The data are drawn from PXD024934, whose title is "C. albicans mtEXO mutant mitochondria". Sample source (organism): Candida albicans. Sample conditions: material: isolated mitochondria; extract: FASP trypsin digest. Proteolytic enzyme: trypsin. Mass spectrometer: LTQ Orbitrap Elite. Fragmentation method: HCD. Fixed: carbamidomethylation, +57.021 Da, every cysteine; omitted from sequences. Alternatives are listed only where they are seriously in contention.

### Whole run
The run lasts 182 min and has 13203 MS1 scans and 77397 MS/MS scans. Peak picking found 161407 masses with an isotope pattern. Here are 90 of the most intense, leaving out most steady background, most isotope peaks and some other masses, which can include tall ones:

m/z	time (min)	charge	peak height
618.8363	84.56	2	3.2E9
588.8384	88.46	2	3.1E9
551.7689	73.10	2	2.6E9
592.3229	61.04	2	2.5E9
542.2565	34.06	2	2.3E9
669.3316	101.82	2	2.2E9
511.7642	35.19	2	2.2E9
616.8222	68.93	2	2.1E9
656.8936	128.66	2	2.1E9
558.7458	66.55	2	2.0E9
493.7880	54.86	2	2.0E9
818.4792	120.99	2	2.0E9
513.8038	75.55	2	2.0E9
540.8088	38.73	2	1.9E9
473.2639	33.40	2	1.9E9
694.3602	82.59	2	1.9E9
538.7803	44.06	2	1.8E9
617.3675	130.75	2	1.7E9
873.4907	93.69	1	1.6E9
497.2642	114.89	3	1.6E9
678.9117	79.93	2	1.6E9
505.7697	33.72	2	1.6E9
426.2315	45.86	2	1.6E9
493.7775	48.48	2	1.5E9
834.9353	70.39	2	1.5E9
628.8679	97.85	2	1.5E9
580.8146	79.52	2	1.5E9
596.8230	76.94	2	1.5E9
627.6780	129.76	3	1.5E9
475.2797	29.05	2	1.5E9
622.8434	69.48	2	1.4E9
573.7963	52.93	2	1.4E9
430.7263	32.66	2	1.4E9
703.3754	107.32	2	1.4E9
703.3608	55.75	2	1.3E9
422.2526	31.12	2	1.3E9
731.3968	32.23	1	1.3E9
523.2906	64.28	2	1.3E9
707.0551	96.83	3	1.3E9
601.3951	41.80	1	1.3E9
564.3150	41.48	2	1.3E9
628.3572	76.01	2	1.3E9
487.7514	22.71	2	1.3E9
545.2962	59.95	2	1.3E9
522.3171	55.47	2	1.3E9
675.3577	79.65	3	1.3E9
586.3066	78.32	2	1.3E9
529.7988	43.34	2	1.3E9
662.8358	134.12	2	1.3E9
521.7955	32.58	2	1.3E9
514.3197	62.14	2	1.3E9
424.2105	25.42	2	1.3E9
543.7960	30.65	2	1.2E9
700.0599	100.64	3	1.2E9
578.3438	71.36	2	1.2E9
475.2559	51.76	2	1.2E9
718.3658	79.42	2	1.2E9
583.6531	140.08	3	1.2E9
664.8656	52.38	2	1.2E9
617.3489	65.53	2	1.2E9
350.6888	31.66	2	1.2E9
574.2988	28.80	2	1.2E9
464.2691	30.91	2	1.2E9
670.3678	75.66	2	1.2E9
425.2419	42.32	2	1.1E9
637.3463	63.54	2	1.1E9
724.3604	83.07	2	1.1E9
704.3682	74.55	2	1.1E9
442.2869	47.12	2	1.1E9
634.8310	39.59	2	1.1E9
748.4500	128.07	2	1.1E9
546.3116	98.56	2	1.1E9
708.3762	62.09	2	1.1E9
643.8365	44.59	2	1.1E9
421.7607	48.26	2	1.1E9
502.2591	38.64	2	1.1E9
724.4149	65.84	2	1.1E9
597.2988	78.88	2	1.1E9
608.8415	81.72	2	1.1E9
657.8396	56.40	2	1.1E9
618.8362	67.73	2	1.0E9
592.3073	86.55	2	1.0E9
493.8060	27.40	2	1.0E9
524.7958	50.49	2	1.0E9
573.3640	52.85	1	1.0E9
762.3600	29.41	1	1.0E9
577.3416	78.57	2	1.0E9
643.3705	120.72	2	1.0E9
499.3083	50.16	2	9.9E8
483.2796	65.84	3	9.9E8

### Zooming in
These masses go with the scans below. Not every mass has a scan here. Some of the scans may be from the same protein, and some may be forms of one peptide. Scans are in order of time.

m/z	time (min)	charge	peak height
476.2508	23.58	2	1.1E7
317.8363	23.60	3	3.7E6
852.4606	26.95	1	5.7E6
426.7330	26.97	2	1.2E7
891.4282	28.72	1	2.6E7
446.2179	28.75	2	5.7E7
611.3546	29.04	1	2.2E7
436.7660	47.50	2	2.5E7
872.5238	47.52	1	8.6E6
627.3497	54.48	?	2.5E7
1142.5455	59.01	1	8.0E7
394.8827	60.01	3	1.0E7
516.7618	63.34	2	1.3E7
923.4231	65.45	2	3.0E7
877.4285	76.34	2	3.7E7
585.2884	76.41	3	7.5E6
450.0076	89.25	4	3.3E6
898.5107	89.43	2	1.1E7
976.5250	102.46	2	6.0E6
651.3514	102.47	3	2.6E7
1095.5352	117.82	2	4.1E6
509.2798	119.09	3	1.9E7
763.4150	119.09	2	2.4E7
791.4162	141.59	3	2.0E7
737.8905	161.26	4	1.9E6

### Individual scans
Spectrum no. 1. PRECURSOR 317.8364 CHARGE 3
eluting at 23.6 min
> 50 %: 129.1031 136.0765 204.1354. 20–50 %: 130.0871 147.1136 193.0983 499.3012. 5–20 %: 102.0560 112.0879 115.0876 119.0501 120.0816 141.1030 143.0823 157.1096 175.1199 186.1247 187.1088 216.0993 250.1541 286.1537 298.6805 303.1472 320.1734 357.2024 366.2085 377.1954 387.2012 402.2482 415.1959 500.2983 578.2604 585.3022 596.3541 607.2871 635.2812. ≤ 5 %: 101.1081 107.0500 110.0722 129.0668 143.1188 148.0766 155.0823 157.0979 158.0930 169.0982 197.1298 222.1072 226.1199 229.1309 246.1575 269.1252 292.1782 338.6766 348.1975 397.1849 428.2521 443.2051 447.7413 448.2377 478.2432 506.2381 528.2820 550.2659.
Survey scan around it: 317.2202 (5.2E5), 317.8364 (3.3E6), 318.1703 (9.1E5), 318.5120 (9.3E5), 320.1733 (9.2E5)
Candidates:
#1 GYREEIGK (high, 99%)
Ions assigned:
mz,ion
147.11,y1
204.14,y2
366.21,y6 2+
447.74,y7 2+
377.20,b3
506.24,b4
635.28,b5
129.10,y1-H2O
130.09,y1-NH3
186.12,y2-H2O
187.11,y2-NH3
428.25,y4-H2O
357.20,y6-H2O 2+
193.10,a2
478.24,a4
607.29,a5
286.15,internal-RE
292.18,internal-YR-CO
320.17,internal-YR
397.18,internal-REE-H2O
415.20,internal-REE
528.28,internal-REEI
578.26,internal-YREE
101.11,imm(K)
102.06,imm(E)
112.09,imm(R-NH3)
136.08,imm(Y)

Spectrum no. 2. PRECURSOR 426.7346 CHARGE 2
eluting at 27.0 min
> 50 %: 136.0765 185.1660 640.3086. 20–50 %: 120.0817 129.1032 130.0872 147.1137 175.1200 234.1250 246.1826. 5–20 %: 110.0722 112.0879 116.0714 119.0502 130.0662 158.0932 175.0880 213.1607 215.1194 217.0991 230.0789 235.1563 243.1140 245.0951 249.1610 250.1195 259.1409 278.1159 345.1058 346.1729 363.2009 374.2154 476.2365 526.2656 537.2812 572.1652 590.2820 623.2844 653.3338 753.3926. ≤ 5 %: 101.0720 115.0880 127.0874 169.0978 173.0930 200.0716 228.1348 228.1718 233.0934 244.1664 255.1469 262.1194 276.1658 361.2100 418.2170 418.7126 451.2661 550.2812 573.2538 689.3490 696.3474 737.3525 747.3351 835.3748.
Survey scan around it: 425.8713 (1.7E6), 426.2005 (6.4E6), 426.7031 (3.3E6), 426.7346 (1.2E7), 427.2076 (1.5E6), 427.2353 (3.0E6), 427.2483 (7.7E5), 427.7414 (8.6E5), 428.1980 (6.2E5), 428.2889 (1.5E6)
Candidates:
#1 VINYSTR (high, 99%)
Ions assigned:
mz,ion
175.12,y1
276.17,y2
363.20,y3
526.27,y4
640.31,y5
753.39,y6
213.16,b2
158.09,y1-NH3
259.14,y2-NH3
346.17,y3-NH3
623.28,y5-NH3
185.17,a2
418.22,precursor-NH3 2+
228.13,internal-IN
250.12,internal-NY-CO
278.12,internal-NY
112.09,imm(R-NH3)
136.08,imm(Y)
Probable co-eluting peptide: NFNDDVK/2 at m/z 426.20, with y1 147.11, y2 246.18, b2 262.12, y3 361.21, y4 476.24, y5 590.28, y6 737.35

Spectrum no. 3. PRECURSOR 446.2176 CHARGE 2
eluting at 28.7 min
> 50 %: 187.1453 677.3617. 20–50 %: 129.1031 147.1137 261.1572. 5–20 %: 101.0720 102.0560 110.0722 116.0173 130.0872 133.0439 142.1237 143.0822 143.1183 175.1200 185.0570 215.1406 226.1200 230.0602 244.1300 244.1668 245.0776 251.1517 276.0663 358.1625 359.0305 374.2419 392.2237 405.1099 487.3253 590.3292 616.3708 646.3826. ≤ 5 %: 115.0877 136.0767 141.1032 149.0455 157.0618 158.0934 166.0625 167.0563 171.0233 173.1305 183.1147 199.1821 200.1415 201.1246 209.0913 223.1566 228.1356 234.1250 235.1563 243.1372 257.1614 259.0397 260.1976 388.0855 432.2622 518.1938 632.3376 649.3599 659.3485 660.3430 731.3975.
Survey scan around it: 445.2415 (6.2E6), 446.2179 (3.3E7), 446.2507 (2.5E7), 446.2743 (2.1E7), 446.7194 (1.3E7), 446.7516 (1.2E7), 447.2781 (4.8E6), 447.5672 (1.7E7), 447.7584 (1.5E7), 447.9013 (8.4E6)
Candidates:
#1 CDELINK (high, 99%)
Ions assigned:
mz,ion
147.11,y1
261.16,y2
374.24,y3
487.33,y4
244.17,y4 2+
616.37,y5
731.40,y6
276.07,b2
405.11,b3
518.19,b4
129.10,y1-H2O
130.09,y1-NH3
244.13,y2-NH3
133.04,a1
358.16,internal-DEL
102.06,imm(E)

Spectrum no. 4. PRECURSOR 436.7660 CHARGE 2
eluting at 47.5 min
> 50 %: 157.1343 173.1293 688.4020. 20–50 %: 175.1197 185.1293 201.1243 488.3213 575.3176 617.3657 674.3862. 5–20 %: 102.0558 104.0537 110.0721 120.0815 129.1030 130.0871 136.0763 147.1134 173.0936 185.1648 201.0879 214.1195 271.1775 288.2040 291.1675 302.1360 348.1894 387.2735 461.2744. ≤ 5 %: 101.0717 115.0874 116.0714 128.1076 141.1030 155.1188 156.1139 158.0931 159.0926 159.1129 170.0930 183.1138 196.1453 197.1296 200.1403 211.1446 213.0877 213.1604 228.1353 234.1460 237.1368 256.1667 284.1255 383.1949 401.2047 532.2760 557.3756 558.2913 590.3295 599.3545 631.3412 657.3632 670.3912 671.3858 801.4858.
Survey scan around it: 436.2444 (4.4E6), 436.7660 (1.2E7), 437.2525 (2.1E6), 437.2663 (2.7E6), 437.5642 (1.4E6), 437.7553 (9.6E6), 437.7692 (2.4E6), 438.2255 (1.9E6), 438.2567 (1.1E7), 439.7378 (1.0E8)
Candidates:
#1 ALAETVIR (high, 99%)
Ions assigned:
mz,ion
175.12,y1
288.20,y2
387.27,y3
488.32,y4
617.37,y5
688.40,y6
801.49,y7
185.13,b2
256.17,b3
158.09,y1-NH3
271.18,y2-NH3
599.35,y5-H2O
670.39,y6-H2O
157.13,a2
173.09,internal-AE-CO
173.13,internal-TV-CO
183.11,internal-TV-H2O
185.16,internal-VI-CO
201.09,internal-AE
201.12,internal-TV
213.16,internal-VI
284.13,internal-AET-H2O
302.14,internal-AET
401.20,internal-AETV
102.06,imm(E)

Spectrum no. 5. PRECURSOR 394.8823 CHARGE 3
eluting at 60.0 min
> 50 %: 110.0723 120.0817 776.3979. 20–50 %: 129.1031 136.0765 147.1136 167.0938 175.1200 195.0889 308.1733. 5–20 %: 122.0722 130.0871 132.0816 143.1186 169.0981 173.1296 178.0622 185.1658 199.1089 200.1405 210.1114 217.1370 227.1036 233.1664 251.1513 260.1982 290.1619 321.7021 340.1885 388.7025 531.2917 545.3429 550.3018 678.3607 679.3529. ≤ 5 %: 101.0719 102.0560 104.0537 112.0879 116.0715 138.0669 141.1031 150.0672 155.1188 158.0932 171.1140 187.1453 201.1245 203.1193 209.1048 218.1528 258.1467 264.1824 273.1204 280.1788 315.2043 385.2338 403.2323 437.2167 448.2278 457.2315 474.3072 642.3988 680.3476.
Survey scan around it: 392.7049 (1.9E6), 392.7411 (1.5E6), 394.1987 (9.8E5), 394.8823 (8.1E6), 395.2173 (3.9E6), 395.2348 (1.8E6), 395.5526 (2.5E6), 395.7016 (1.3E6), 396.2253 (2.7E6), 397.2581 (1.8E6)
Candidates:
#1 VLGHPELFDR (high, 99%)
Ions assigned:
mz,ion
175.12,y1
437.22,y3
550.30,y4
776.40,y6
388.70,y6 2+
457.23,y7 2+
158.09,y1-NH3
273.12,y2-NH3
448.23,y7-H2O 2+
185.17,a2
143.12,internal-LG-CO
167.09,internal-GH-CO
171.11,internal-LG
195.09,internal-GH
199.11,internal-PE-CO
227.10,internal-PE
308.17,internal-LGH
340.19,internal-PEL
102.06,imm(E)
110.07,imm(H)
112.09,imm(R-NH3)
120.08,imm(F)

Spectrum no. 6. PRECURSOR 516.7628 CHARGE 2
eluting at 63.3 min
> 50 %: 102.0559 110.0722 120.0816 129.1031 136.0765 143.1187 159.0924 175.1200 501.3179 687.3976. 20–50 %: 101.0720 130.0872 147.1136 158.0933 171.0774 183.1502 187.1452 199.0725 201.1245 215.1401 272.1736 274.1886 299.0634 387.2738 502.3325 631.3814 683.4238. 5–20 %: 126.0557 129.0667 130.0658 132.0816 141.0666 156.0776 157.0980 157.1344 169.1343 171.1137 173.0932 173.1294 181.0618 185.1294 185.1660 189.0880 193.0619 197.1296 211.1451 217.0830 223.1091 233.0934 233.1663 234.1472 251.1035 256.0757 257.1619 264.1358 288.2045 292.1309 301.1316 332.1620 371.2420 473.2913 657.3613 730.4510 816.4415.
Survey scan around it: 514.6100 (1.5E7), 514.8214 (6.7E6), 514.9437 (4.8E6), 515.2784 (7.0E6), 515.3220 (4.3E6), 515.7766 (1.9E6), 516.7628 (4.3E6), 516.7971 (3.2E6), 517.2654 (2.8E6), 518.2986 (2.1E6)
Candidates:
#1 ESEWNIVR (high, 99%)
Ions assigned:
mz,ion
175.12,y1
274.19,y2
387.27,y3
501.32,y4
687.40,y5
816.44,y6
217.08,b2
158.09,y1-NH3
257.16,y2-NH3
199.07,b2-H2O
102.06,a1
189.09,a2
159.09,imm(W)

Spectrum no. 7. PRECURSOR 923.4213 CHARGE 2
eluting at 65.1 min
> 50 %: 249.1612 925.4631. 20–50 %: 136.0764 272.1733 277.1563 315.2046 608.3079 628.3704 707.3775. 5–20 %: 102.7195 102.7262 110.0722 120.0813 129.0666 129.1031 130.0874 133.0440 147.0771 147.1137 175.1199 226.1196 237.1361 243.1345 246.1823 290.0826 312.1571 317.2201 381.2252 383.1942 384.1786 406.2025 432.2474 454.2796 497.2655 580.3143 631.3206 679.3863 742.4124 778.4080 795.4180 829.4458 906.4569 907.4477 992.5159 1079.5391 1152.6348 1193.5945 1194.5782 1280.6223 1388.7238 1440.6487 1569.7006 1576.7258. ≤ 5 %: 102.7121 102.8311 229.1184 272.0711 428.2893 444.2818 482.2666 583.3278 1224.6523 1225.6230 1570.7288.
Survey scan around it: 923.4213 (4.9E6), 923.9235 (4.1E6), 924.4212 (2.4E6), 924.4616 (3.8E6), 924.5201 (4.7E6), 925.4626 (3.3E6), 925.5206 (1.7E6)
Candidates:
#1 YIECSNSYSNPVDAVK (high, 99%)
Ions assigned:
mz,ion
147.11,y1
246.18,y2
317.22,y3
432.25,y4
628.37,y6
742.41,y7
829.45,y8
992.52,y9
1079.54,y10
1193.59,y11
1280.62,y12
1440.65,y13
1569.70,y14
277.16,b2
406.20,b3
129.10,y1-H2O
130.09,y1-NH3
249.16,a2
312.16,internal-PVD
383.19,internal-PVDA
482.27,internal-PVDAV
133.04,imm(C(cam))
136.08,imm(Y)

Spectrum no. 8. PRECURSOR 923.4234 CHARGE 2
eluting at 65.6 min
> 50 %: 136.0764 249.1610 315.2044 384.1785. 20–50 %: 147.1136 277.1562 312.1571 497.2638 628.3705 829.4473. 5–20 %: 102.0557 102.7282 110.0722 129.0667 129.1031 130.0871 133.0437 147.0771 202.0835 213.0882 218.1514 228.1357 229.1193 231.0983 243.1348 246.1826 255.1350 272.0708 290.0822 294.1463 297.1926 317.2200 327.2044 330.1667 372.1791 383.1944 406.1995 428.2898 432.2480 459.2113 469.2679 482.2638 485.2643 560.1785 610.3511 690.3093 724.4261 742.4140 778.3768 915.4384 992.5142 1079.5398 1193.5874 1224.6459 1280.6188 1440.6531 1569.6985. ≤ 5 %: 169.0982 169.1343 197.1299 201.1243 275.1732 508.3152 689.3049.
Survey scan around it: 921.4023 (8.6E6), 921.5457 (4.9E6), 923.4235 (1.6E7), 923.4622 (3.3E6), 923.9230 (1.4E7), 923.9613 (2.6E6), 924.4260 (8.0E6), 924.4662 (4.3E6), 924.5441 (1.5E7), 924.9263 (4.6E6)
Same precursor as scan 7. Shared peaks include that scan's y7, y8, y9, y10, y11, y12, y13 and y14.
Candidates:
#1 YIECSNSYSNPVDAVK (high, 99%)
Ions assigned:
mz,ion
147.11,y1
246.18,y2
317.22,y3
432.25,y4
628.37,y6
742.41,y7
829.45,y8
992.51,y9
1079.54,y10
1193.59,y11
1280.62,y12
1440.65,y13
1569.70,y14
277.16,b2
406.20,b3
129.10,y1-H2O
130.09,y1-NH3
249.16,a2
169.13,internal-PV-CO
197.13,internal-PV
202.08,internal-SN
243.13,internal-IE
272.07,internal-EC-H2O
290.08,internal-EC
312.16,internal-PVD
383.19,internal-PVDA
482.26,internal-PVDAV
102.06,imm(E)
133.04,imm(C(cam))
136.08,imm(Y)

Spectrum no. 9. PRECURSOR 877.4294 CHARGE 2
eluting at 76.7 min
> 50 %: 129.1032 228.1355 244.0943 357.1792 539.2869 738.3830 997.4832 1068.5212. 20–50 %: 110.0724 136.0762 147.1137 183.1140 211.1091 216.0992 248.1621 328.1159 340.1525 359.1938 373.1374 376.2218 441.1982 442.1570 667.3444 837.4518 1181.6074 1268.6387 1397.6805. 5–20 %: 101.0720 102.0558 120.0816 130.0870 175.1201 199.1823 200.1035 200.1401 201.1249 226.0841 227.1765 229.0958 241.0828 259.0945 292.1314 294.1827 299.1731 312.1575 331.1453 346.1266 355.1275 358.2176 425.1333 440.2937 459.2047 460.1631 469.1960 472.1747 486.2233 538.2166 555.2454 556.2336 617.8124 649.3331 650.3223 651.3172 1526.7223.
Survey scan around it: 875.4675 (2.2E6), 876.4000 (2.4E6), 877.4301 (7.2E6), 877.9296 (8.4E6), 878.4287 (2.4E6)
Candidates:
#1 INEESLACVAQYQTK (high, 99%)
Ions assigned:
mz,ion
147.11,y1
248.16,y2
376.22,y3
539.29,y4
667.34,y5
738.38,y6
837.45,y7
997.48,y8
1068.52,y9
1181.61,y10
1268.64,y11
1397.68,y12
1526.72,y13
228.14,b2
357.18,b3
486.22,b4
129.10,y1-H2O
130.09,y1-NH3
359.19,y3-NH3
649.33,y5-H2O
650.32,y5-NH3
211.11,b2-NH3
340.15,b3-NH3
469.20,b4-NH3
555.25,b5-H2O
556.23,b5-NH3
200.14,a2
183.11,internal-SL-H2O
200.10,internal-AQ
201.12,internal-SL
216.10,internal-NE-CO
226.08,internal-NE-H2O
241.08,internal-EE-H2O
244.09,internal-NE
259.09,internal-EE
292.13,internal-QY
299.17,internal-VAQ
328.12,internal-EES-H2O
331.15,internal-ACV
346.13,internal-EES
355.13,internal-NEE-H2O
373.14,internal-NEE
459.20,internal-CVAQ
101.07,imm(Q)
102.06,imm(E)
136.08,imm(Y)

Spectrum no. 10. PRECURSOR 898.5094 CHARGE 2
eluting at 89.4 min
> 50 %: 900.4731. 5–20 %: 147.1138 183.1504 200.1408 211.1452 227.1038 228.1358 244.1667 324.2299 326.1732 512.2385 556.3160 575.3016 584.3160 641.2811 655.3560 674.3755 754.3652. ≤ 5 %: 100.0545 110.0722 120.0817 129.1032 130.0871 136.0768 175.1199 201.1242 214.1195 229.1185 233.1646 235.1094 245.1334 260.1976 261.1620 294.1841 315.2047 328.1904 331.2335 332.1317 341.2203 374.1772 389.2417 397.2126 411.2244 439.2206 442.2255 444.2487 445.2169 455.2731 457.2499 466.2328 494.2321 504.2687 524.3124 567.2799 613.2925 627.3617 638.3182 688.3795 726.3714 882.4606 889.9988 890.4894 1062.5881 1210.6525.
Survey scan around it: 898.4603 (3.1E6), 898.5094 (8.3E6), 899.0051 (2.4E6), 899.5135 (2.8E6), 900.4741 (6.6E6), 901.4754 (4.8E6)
Candidates:
#1 NIIFVFPETGHRPLR (fairly high, 90%)
Ions assigned:
mz,ion
175.12,y1
1062.59,y9
228.14,b2
341.22,b3
200.14,a2
890.00,precursor-NH3 2+
110.07,imm(H)
120.08,imm(F)

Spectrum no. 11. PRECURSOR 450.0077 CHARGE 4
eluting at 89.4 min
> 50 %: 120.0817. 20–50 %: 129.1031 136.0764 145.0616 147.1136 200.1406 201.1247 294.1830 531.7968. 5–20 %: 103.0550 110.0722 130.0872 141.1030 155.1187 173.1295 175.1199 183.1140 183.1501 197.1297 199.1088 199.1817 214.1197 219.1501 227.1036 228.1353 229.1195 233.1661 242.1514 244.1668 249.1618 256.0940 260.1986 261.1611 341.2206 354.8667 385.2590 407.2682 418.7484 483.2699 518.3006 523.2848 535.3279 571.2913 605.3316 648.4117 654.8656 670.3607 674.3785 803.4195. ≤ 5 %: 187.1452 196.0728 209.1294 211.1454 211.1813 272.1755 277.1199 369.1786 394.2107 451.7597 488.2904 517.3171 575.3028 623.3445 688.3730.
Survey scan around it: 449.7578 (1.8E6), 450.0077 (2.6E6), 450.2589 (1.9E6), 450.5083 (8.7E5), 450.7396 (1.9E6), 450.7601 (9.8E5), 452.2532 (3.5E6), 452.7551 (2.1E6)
Candidates:
#1 NIIFVFPETGHRPLR picked at isotope +1 (high, 99%)
Ions assigned:
mz,ion
175.12,y1
385.26,y3
418.75,y7 2+
483.27,y8 2+
531.80,y9 2+
354.87,y9 3+
605.33,y10 2+
654.87,y11 2+
228.14,b2
341.22,b3
488.29,b4
523.28,y9-NH3 2+
200.14,a2
110.07,imm(H)
120.08,imm(F)

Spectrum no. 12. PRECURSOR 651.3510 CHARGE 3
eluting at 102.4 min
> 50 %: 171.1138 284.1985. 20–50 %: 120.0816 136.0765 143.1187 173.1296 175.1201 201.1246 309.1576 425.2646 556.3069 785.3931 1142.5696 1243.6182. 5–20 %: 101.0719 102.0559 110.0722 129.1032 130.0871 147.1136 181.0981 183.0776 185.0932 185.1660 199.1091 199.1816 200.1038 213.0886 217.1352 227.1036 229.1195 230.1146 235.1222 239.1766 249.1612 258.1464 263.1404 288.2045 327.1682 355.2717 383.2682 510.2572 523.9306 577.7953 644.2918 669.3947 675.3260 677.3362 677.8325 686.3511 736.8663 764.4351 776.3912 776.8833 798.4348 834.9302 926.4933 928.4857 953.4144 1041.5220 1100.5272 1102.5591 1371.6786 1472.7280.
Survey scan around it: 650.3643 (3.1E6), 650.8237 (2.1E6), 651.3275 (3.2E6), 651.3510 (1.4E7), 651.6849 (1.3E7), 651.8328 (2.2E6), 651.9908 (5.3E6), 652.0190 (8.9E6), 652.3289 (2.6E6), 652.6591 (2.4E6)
Candidates:
#1 GLLVPTQTTDQELMHLR (high, 99%)
Ions assigned:
mz,ion
175.12,y1
288.20,y2
425.26,y3
556.31,y4
669.39,y5
798.43,y6
926.49,y7
1041.52,y8
1142.57,y9
1243.62,y10
1371.68,y11
1472.73,y12
736.87,y12 2+
785.39,y13 2+
834.93,y14 2+
171.11,b2
284.20,b3
383.27,b4
677.34,y11-H2O 2+
677.83,y11-NH3 2+
776.39,y13-H2O 2+
776.88,y13-NH3 2+
143.12,a2
355.27,a4
181.10,internal-PT-H2O
199.11,internal-PT
230.11,internal-TQ
309.16,internal-PTQ-H2O
327.17,internal-PTQ
644.29,internal-PTQTTD
101.07,imm(Q)
102.06,imm(E)
110.07,imm(H)

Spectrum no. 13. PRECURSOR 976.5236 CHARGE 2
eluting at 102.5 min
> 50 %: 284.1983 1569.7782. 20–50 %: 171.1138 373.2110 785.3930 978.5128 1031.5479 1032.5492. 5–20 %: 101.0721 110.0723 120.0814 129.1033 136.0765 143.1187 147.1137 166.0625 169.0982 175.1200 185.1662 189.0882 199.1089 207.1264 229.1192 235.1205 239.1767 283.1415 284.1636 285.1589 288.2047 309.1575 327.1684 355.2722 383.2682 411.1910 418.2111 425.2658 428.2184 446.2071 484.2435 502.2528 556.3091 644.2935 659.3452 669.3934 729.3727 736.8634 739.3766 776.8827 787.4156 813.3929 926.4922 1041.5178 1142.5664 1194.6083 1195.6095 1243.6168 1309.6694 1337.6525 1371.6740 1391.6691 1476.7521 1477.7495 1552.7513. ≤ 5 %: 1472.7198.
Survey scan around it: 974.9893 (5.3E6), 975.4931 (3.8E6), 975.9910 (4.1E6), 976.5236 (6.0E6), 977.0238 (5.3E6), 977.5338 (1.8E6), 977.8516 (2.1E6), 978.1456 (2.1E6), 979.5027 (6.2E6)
The same neutral mass as scan 12, at another charge and at about the same time. Shared peaks include that scan's y7, y8, y9, y10, y11, y12, y12 2+ and y13 2+.
Candidates:
#1 GLLVPTQTTDQELMHLR (high, 99%)
Ions assigned:
mz,ion
175.12,y1
288.20,y2
425.27,y3
556.31,y4
669.39,y5
926.49,y7
1041.52,y8
1142.57,y9
1243.62,y10
1371.67,y11
1472.72,y12
736.86,y12 2+
1569.78,y13
785.39,y13 2+
171.11,b2
284.20,b3
383.27,b4
1552.75,y13-NH3
776.88,y13-NH3 2+
143.12,a2
355.27,a4
199.11,internal-PT
309.16,internal-PTQ-H2O
327.17,internal-PTQ
428.22,internal-PTQT
644.29,internal-PTQTTD
101.07,imm(Q)
110.07,imm(H)
Probable co-eluting peptide: STLGNPANYPFATIEPEK/2 at m/z 974.99, with y1 147.11, b2 189.09, y3 373.21, y4 502.25, y9 1031.55, y10 1194.61, y13 1476.75

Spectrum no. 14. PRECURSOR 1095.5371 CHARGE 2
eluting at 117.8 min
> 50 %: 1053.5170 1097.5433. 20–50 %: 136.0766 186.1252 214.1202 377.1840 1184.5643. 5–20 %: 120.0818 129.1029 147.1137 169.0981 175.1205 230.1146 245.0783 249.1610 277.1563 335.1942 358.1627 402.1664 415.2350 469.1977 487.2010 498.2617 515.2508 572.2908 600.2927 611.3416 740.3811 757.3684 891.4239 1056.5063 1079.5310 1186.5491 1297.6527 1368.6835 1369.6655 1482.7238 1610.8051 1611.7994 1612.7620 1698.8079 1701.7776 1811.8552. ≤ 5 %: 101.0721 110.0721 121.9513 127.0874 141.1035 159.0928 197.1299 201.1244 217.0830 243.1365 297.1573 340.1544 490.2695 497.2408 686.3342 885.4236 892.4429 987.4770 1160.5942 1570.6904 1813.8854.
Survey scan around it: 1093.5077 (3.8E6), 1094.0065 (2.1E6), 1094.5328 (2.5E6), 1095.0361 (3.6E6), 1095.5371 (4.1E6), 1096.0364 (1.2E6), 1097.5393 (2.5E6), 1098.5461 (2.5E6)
Candidates:
#1 NVYISENALMPAQANSYFR picked at isotope +2 (high, 99%)
Ions assigned:
mz,ion
175.12,y1
572.29,y4
686.33,y5
757.37,y6
885.42,y7
1053.52,y9
1184.56,y10
1297.65,y11
1368.68,y12
1482.72,y13
1698.81,y15
214.12,b2
377.18,b3
490.27,b4
891.42,b8
987.48,b9-NH3
186.13,a2
141.10,internal-PA-CO
169.10,internal-PA
201.12,internal-IS
217.08,internal-SE
249.16,internal-YI-CO
277.16,internal-YI
297.16,internal-PAQ
402.17,internal-SENA
101.07,imm(Q)
120.08,imm(F)
136.08,imm(Y)

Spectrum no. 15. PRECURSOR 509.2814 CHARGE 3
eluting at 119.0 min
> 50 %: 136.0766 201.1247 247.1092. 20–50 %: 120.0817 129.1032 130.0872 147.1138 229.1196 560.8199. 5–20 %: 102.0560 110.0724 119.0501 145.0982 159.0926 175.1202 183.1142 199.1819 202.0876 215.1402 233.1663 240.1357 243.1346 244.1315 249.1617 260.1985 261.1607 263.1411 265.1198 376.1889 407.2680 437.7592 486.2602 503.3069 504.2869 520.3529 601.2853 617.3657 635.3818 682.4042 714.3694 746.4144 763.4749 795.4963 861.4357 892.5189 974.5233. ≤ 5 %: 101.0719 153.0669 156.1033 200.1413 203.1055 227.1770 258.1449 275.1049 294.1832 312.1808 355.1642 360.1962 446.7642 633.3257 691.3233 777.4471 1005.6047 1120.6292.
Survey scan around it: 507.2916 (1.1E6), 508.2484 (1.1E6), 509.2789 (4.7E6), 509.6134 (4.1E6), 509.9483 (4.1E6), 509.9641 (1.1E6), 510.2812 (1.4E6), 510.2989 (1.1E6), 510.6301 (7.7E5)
Candidates:
#1 EYLDIEKDLFIK (high, 99%)
Ions assigned:
mz,ion
147.11,y1
260.20,y2
407.27,y3
520.35,y4
635.38,y5
763.47,y6
892.52,y7
446.76,y7 2+
1005.60,y8
503.31,y8 2+
1120.63,y9
560.82,y9 2+
617.37,y10 2+
129.10,y1-H2O
130.09,y1-NH3
437.76,y7-H2O 2+
275.10,b2-H2O
102.06,a1
265.12,a2
201.12,internal-LD-CO
215.14,internal-IE-CO
229.12,internal-LD
233.17,internal-LF-CO
240.14,internal-EK-H2O
243.13,internal-IE
244.13,internal-KD
258.14,internal-EK
261.16,internal-LF
376.19,internal-DLF
486.26,internal-DIEK
504.29,internal-KDLF
120.08,imm(F)
136.08,imm(Y)

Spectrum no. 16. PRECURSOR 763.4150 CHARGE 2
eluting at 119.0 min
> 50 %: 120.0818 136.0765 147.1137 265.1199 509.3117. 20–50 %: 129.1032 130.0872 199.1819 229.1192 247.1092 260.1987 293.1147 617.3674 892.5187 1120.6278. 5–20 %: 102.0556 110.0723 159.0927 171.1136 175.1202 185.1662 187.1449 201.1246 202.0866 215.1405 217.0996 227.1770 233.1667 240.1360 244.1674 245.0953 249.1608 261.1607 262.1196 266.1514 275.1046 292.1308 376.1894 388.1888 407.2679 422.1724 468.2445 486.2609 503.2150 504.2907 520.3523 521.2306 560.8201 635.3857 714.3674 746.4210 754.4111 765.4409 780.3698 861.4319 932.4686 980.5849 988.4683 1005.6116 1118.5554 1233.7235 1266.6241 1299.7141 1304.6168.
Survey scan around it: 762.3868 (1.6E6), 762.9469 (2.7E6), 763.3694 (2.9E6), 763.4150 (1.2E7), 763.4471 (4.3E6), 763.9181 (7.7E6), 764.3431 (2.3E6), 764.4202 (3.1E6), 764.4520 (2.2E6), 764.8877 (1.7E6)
The same neutral mass as scan 15, at another charge and at about the same time. Shared peaks include scan 15's y3, y4, y5, y7, y8, y9, y9 2+ and y10 2+.
Candidates:
#1 EYLDIEKDLFIK (high, 99%)
Ions assigned:
mz,ion
147.11,y1
260.20,y2
407.27,y3
520.35,y4
635.39,y5
892.52,y7
1005.61,y8
1120.63,y9
560.82,y9 2+
1233.72,y10
617.37,y10 2+
293.11,b2
521.23,b4
1266.62,b10
129.10,y1-H2O
130.09,y1-NH3
275.10,b2-H2O
388.19,b3-H2O
503.22,b4-H2O
988.47,b8-H2O
102.06,a1
265.12,a2
754.41,precursor-H2O 2+
201.12,internal-LD-CO
229.12,internal-LD
233.17,internal-LF-CO
261.16,internal-LF
376.19,internal-DLF
486.26,internal-DIEK
120.08,imm(F)
136.08,imm(Y)

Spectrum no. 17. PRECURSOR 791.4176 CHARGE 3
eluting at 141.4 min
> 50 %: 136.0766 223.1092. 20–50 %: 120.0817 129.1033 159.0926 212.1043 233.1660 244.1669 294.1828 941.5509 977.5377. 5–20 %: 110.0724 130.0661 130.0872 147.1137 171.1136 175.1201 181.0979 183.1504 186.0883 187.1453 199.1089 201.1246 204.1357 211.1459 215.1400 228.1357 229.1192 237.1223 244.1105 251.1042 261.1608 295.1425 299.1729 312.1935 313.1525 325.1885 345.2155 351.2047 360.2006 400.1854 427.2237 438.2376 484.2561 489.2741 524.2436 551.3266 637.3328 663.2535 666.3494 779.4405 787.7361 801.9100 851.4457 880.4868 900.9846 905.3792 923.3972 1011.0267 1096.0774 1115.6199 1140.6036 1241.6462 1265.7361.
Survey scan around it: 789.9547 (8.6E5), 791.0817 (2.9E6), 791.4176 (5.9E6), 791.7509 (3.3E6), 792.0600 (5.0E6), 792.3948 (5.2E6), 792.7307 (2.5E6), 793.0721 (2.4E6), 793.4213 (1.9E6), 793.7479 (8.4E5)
Candidates:
#1 SYSDVELPTNPNLPSWIITPK picked at isotope +1 (medium, 80%)
#2 other (very low, 20%)
Ions assigned:
mz,ion
147.11,y1
244.17,y2
345.22,y3
941.55,y8
1265.74,y11
251.10,b2
129.10,y1-H2O
130.09,y1-NH3
223.11,a2
294.18,internal-LPT-H2O
295.14,internal-PTN-H2O
312.19,internal-LPT
313.15,internal-PTN
325.19,internal-PNL
484.26,internal-LPSW
637.33,internal-PTNPNL
136.08,imm(Y)
159.09,imm(W)

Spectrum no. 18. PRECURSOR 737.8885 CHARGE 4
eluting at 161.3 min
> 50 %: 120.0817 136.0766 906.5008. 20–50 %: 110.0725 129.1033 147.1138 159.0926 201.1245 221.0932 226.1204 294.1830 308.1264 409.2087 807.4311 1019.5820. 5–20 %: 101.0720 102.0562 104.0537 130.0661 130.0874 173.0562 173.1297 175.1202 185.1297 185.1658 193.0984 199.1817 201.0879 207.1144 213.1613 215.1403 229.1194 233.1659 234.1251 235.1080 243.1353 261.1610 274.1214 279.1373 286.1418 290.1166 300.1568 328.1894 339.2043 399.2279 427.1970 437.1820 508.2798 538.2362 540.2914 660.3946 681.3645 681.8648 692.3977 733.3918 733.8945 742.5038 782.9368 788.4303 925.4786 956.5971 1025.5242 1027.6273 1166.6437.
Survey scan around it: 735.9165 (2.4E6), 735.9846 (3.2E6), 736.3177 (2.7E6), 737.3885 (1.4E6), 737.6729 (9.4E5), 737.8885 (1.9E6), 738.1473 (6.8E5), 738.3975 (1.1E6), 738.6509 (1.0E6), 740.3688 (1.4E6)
Candidates: unassigned

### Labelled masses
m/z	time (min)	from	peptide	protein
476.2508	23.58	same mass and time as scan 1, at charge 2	GYREEIGK	GPI-anchor transamidase subunit (A0A1D8PMT2)
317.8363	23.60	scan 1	GYREEIGK	GPI-anchor transamidase subunit (A0A1D8PMT2)
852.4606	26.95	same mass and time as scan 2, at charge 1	VINYSTR	GPI-anchor transamidase subunit (A0A1D8PMT2)
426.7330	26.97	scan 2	VINYSTR	GPI-anchor transamidase subunit (A0A1D8PMT2)
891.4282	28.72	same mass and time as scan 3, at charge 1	CDELINK	COX assembly mitochondrial protein (Q5ALU3)
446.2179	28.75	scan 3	CDELINK	COX assembly mitochondrial protein (Q5ALU3)
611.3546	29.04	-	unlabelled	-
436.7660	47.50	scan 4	ALAETVIR	GPI-anchor transamidase subunit (A0A1D8PMT2)
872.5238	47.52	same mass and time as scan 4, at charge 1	ALAETVIR	GPI-anchor transamidase subunit (A0A1D8PMT2)
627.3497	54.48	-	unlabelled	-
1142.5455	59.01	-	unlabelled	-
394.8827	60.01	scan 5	VLGHPELFDR	GPI-anchor transamidase subunit (A0A1D8PMT2)
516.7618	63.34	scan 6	ESEWNIVR	GPI-anchor transamidase subunit (A0A1D8PMT2)
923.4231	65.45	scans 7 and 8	YIECSNSYSNPVDAVK	COX assembly mitochondrial protein (Q5ALU3)
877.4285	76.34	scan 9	INEESLACVAQYQTK	COX assembly mitochondrial protein (Q5ALU3)
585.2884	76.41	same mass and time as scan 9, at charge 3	INEESLACVAQYQTK	COX assembly mitochondrial protein (Q5ALU3)
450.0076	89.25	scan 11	NIIFVFPETGHRPLR picked at isotope +1	GPI-anchor transamidase subunit (A0A1D8PMT2)
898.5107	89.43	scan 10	NIIFVFPETGHRPLR	GPI-anchor transamidase subunit (A0A1D8PMT2)
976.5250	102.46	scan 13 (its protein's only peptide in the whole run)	GLLVPTQTTDQELMHLR	TIF6 (rests on one peptide)
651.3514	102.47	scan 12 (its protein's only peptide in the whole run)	GLLVPTQTTDQELMHLR	TIF6 (rests on one peptide)
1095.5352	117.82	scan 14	NVYISENALMPAQANSYFR picked at isotope +2	GPI-anchor transamidase subunit (A0A1D8PMT2)
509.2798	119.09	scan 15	EYLDIEKDLFIK	COX assembly mitochondrial protein (Q5ALU3)
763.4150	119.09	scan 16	EYLDIEKDLFIK	COX assembly mitochondrial protein (Q5ALU3)
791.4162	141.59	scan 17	SYSDVELPTNPNLPSWIITPK picked at isotope +1 (uncertain)	COX assembly mitochondrial protein (Q5ALU3), if the peptide is right
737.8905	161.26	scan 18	unlabelled	-

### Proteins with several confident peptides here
- Scans 1, 2, 4, 5, 6, 10, 11 and 14: 7 peptides of GPI-anchor transamidase subunit (CAALFM_C500040CA, A0A1D8PMT2). These scans cover residues 2-9, 50-84, 172-186, 261-267 and 496-505 of its 547 residues.
- Scans 3, 7, 8, 9, 15 and 16: 4 peptides of COX assembly mitochondrial protein (CAALFM_C201720CA, Q5ALU3). These scans cover residues 48-70 and 75-101 of its 131 residues. Scan 17 may belong here too.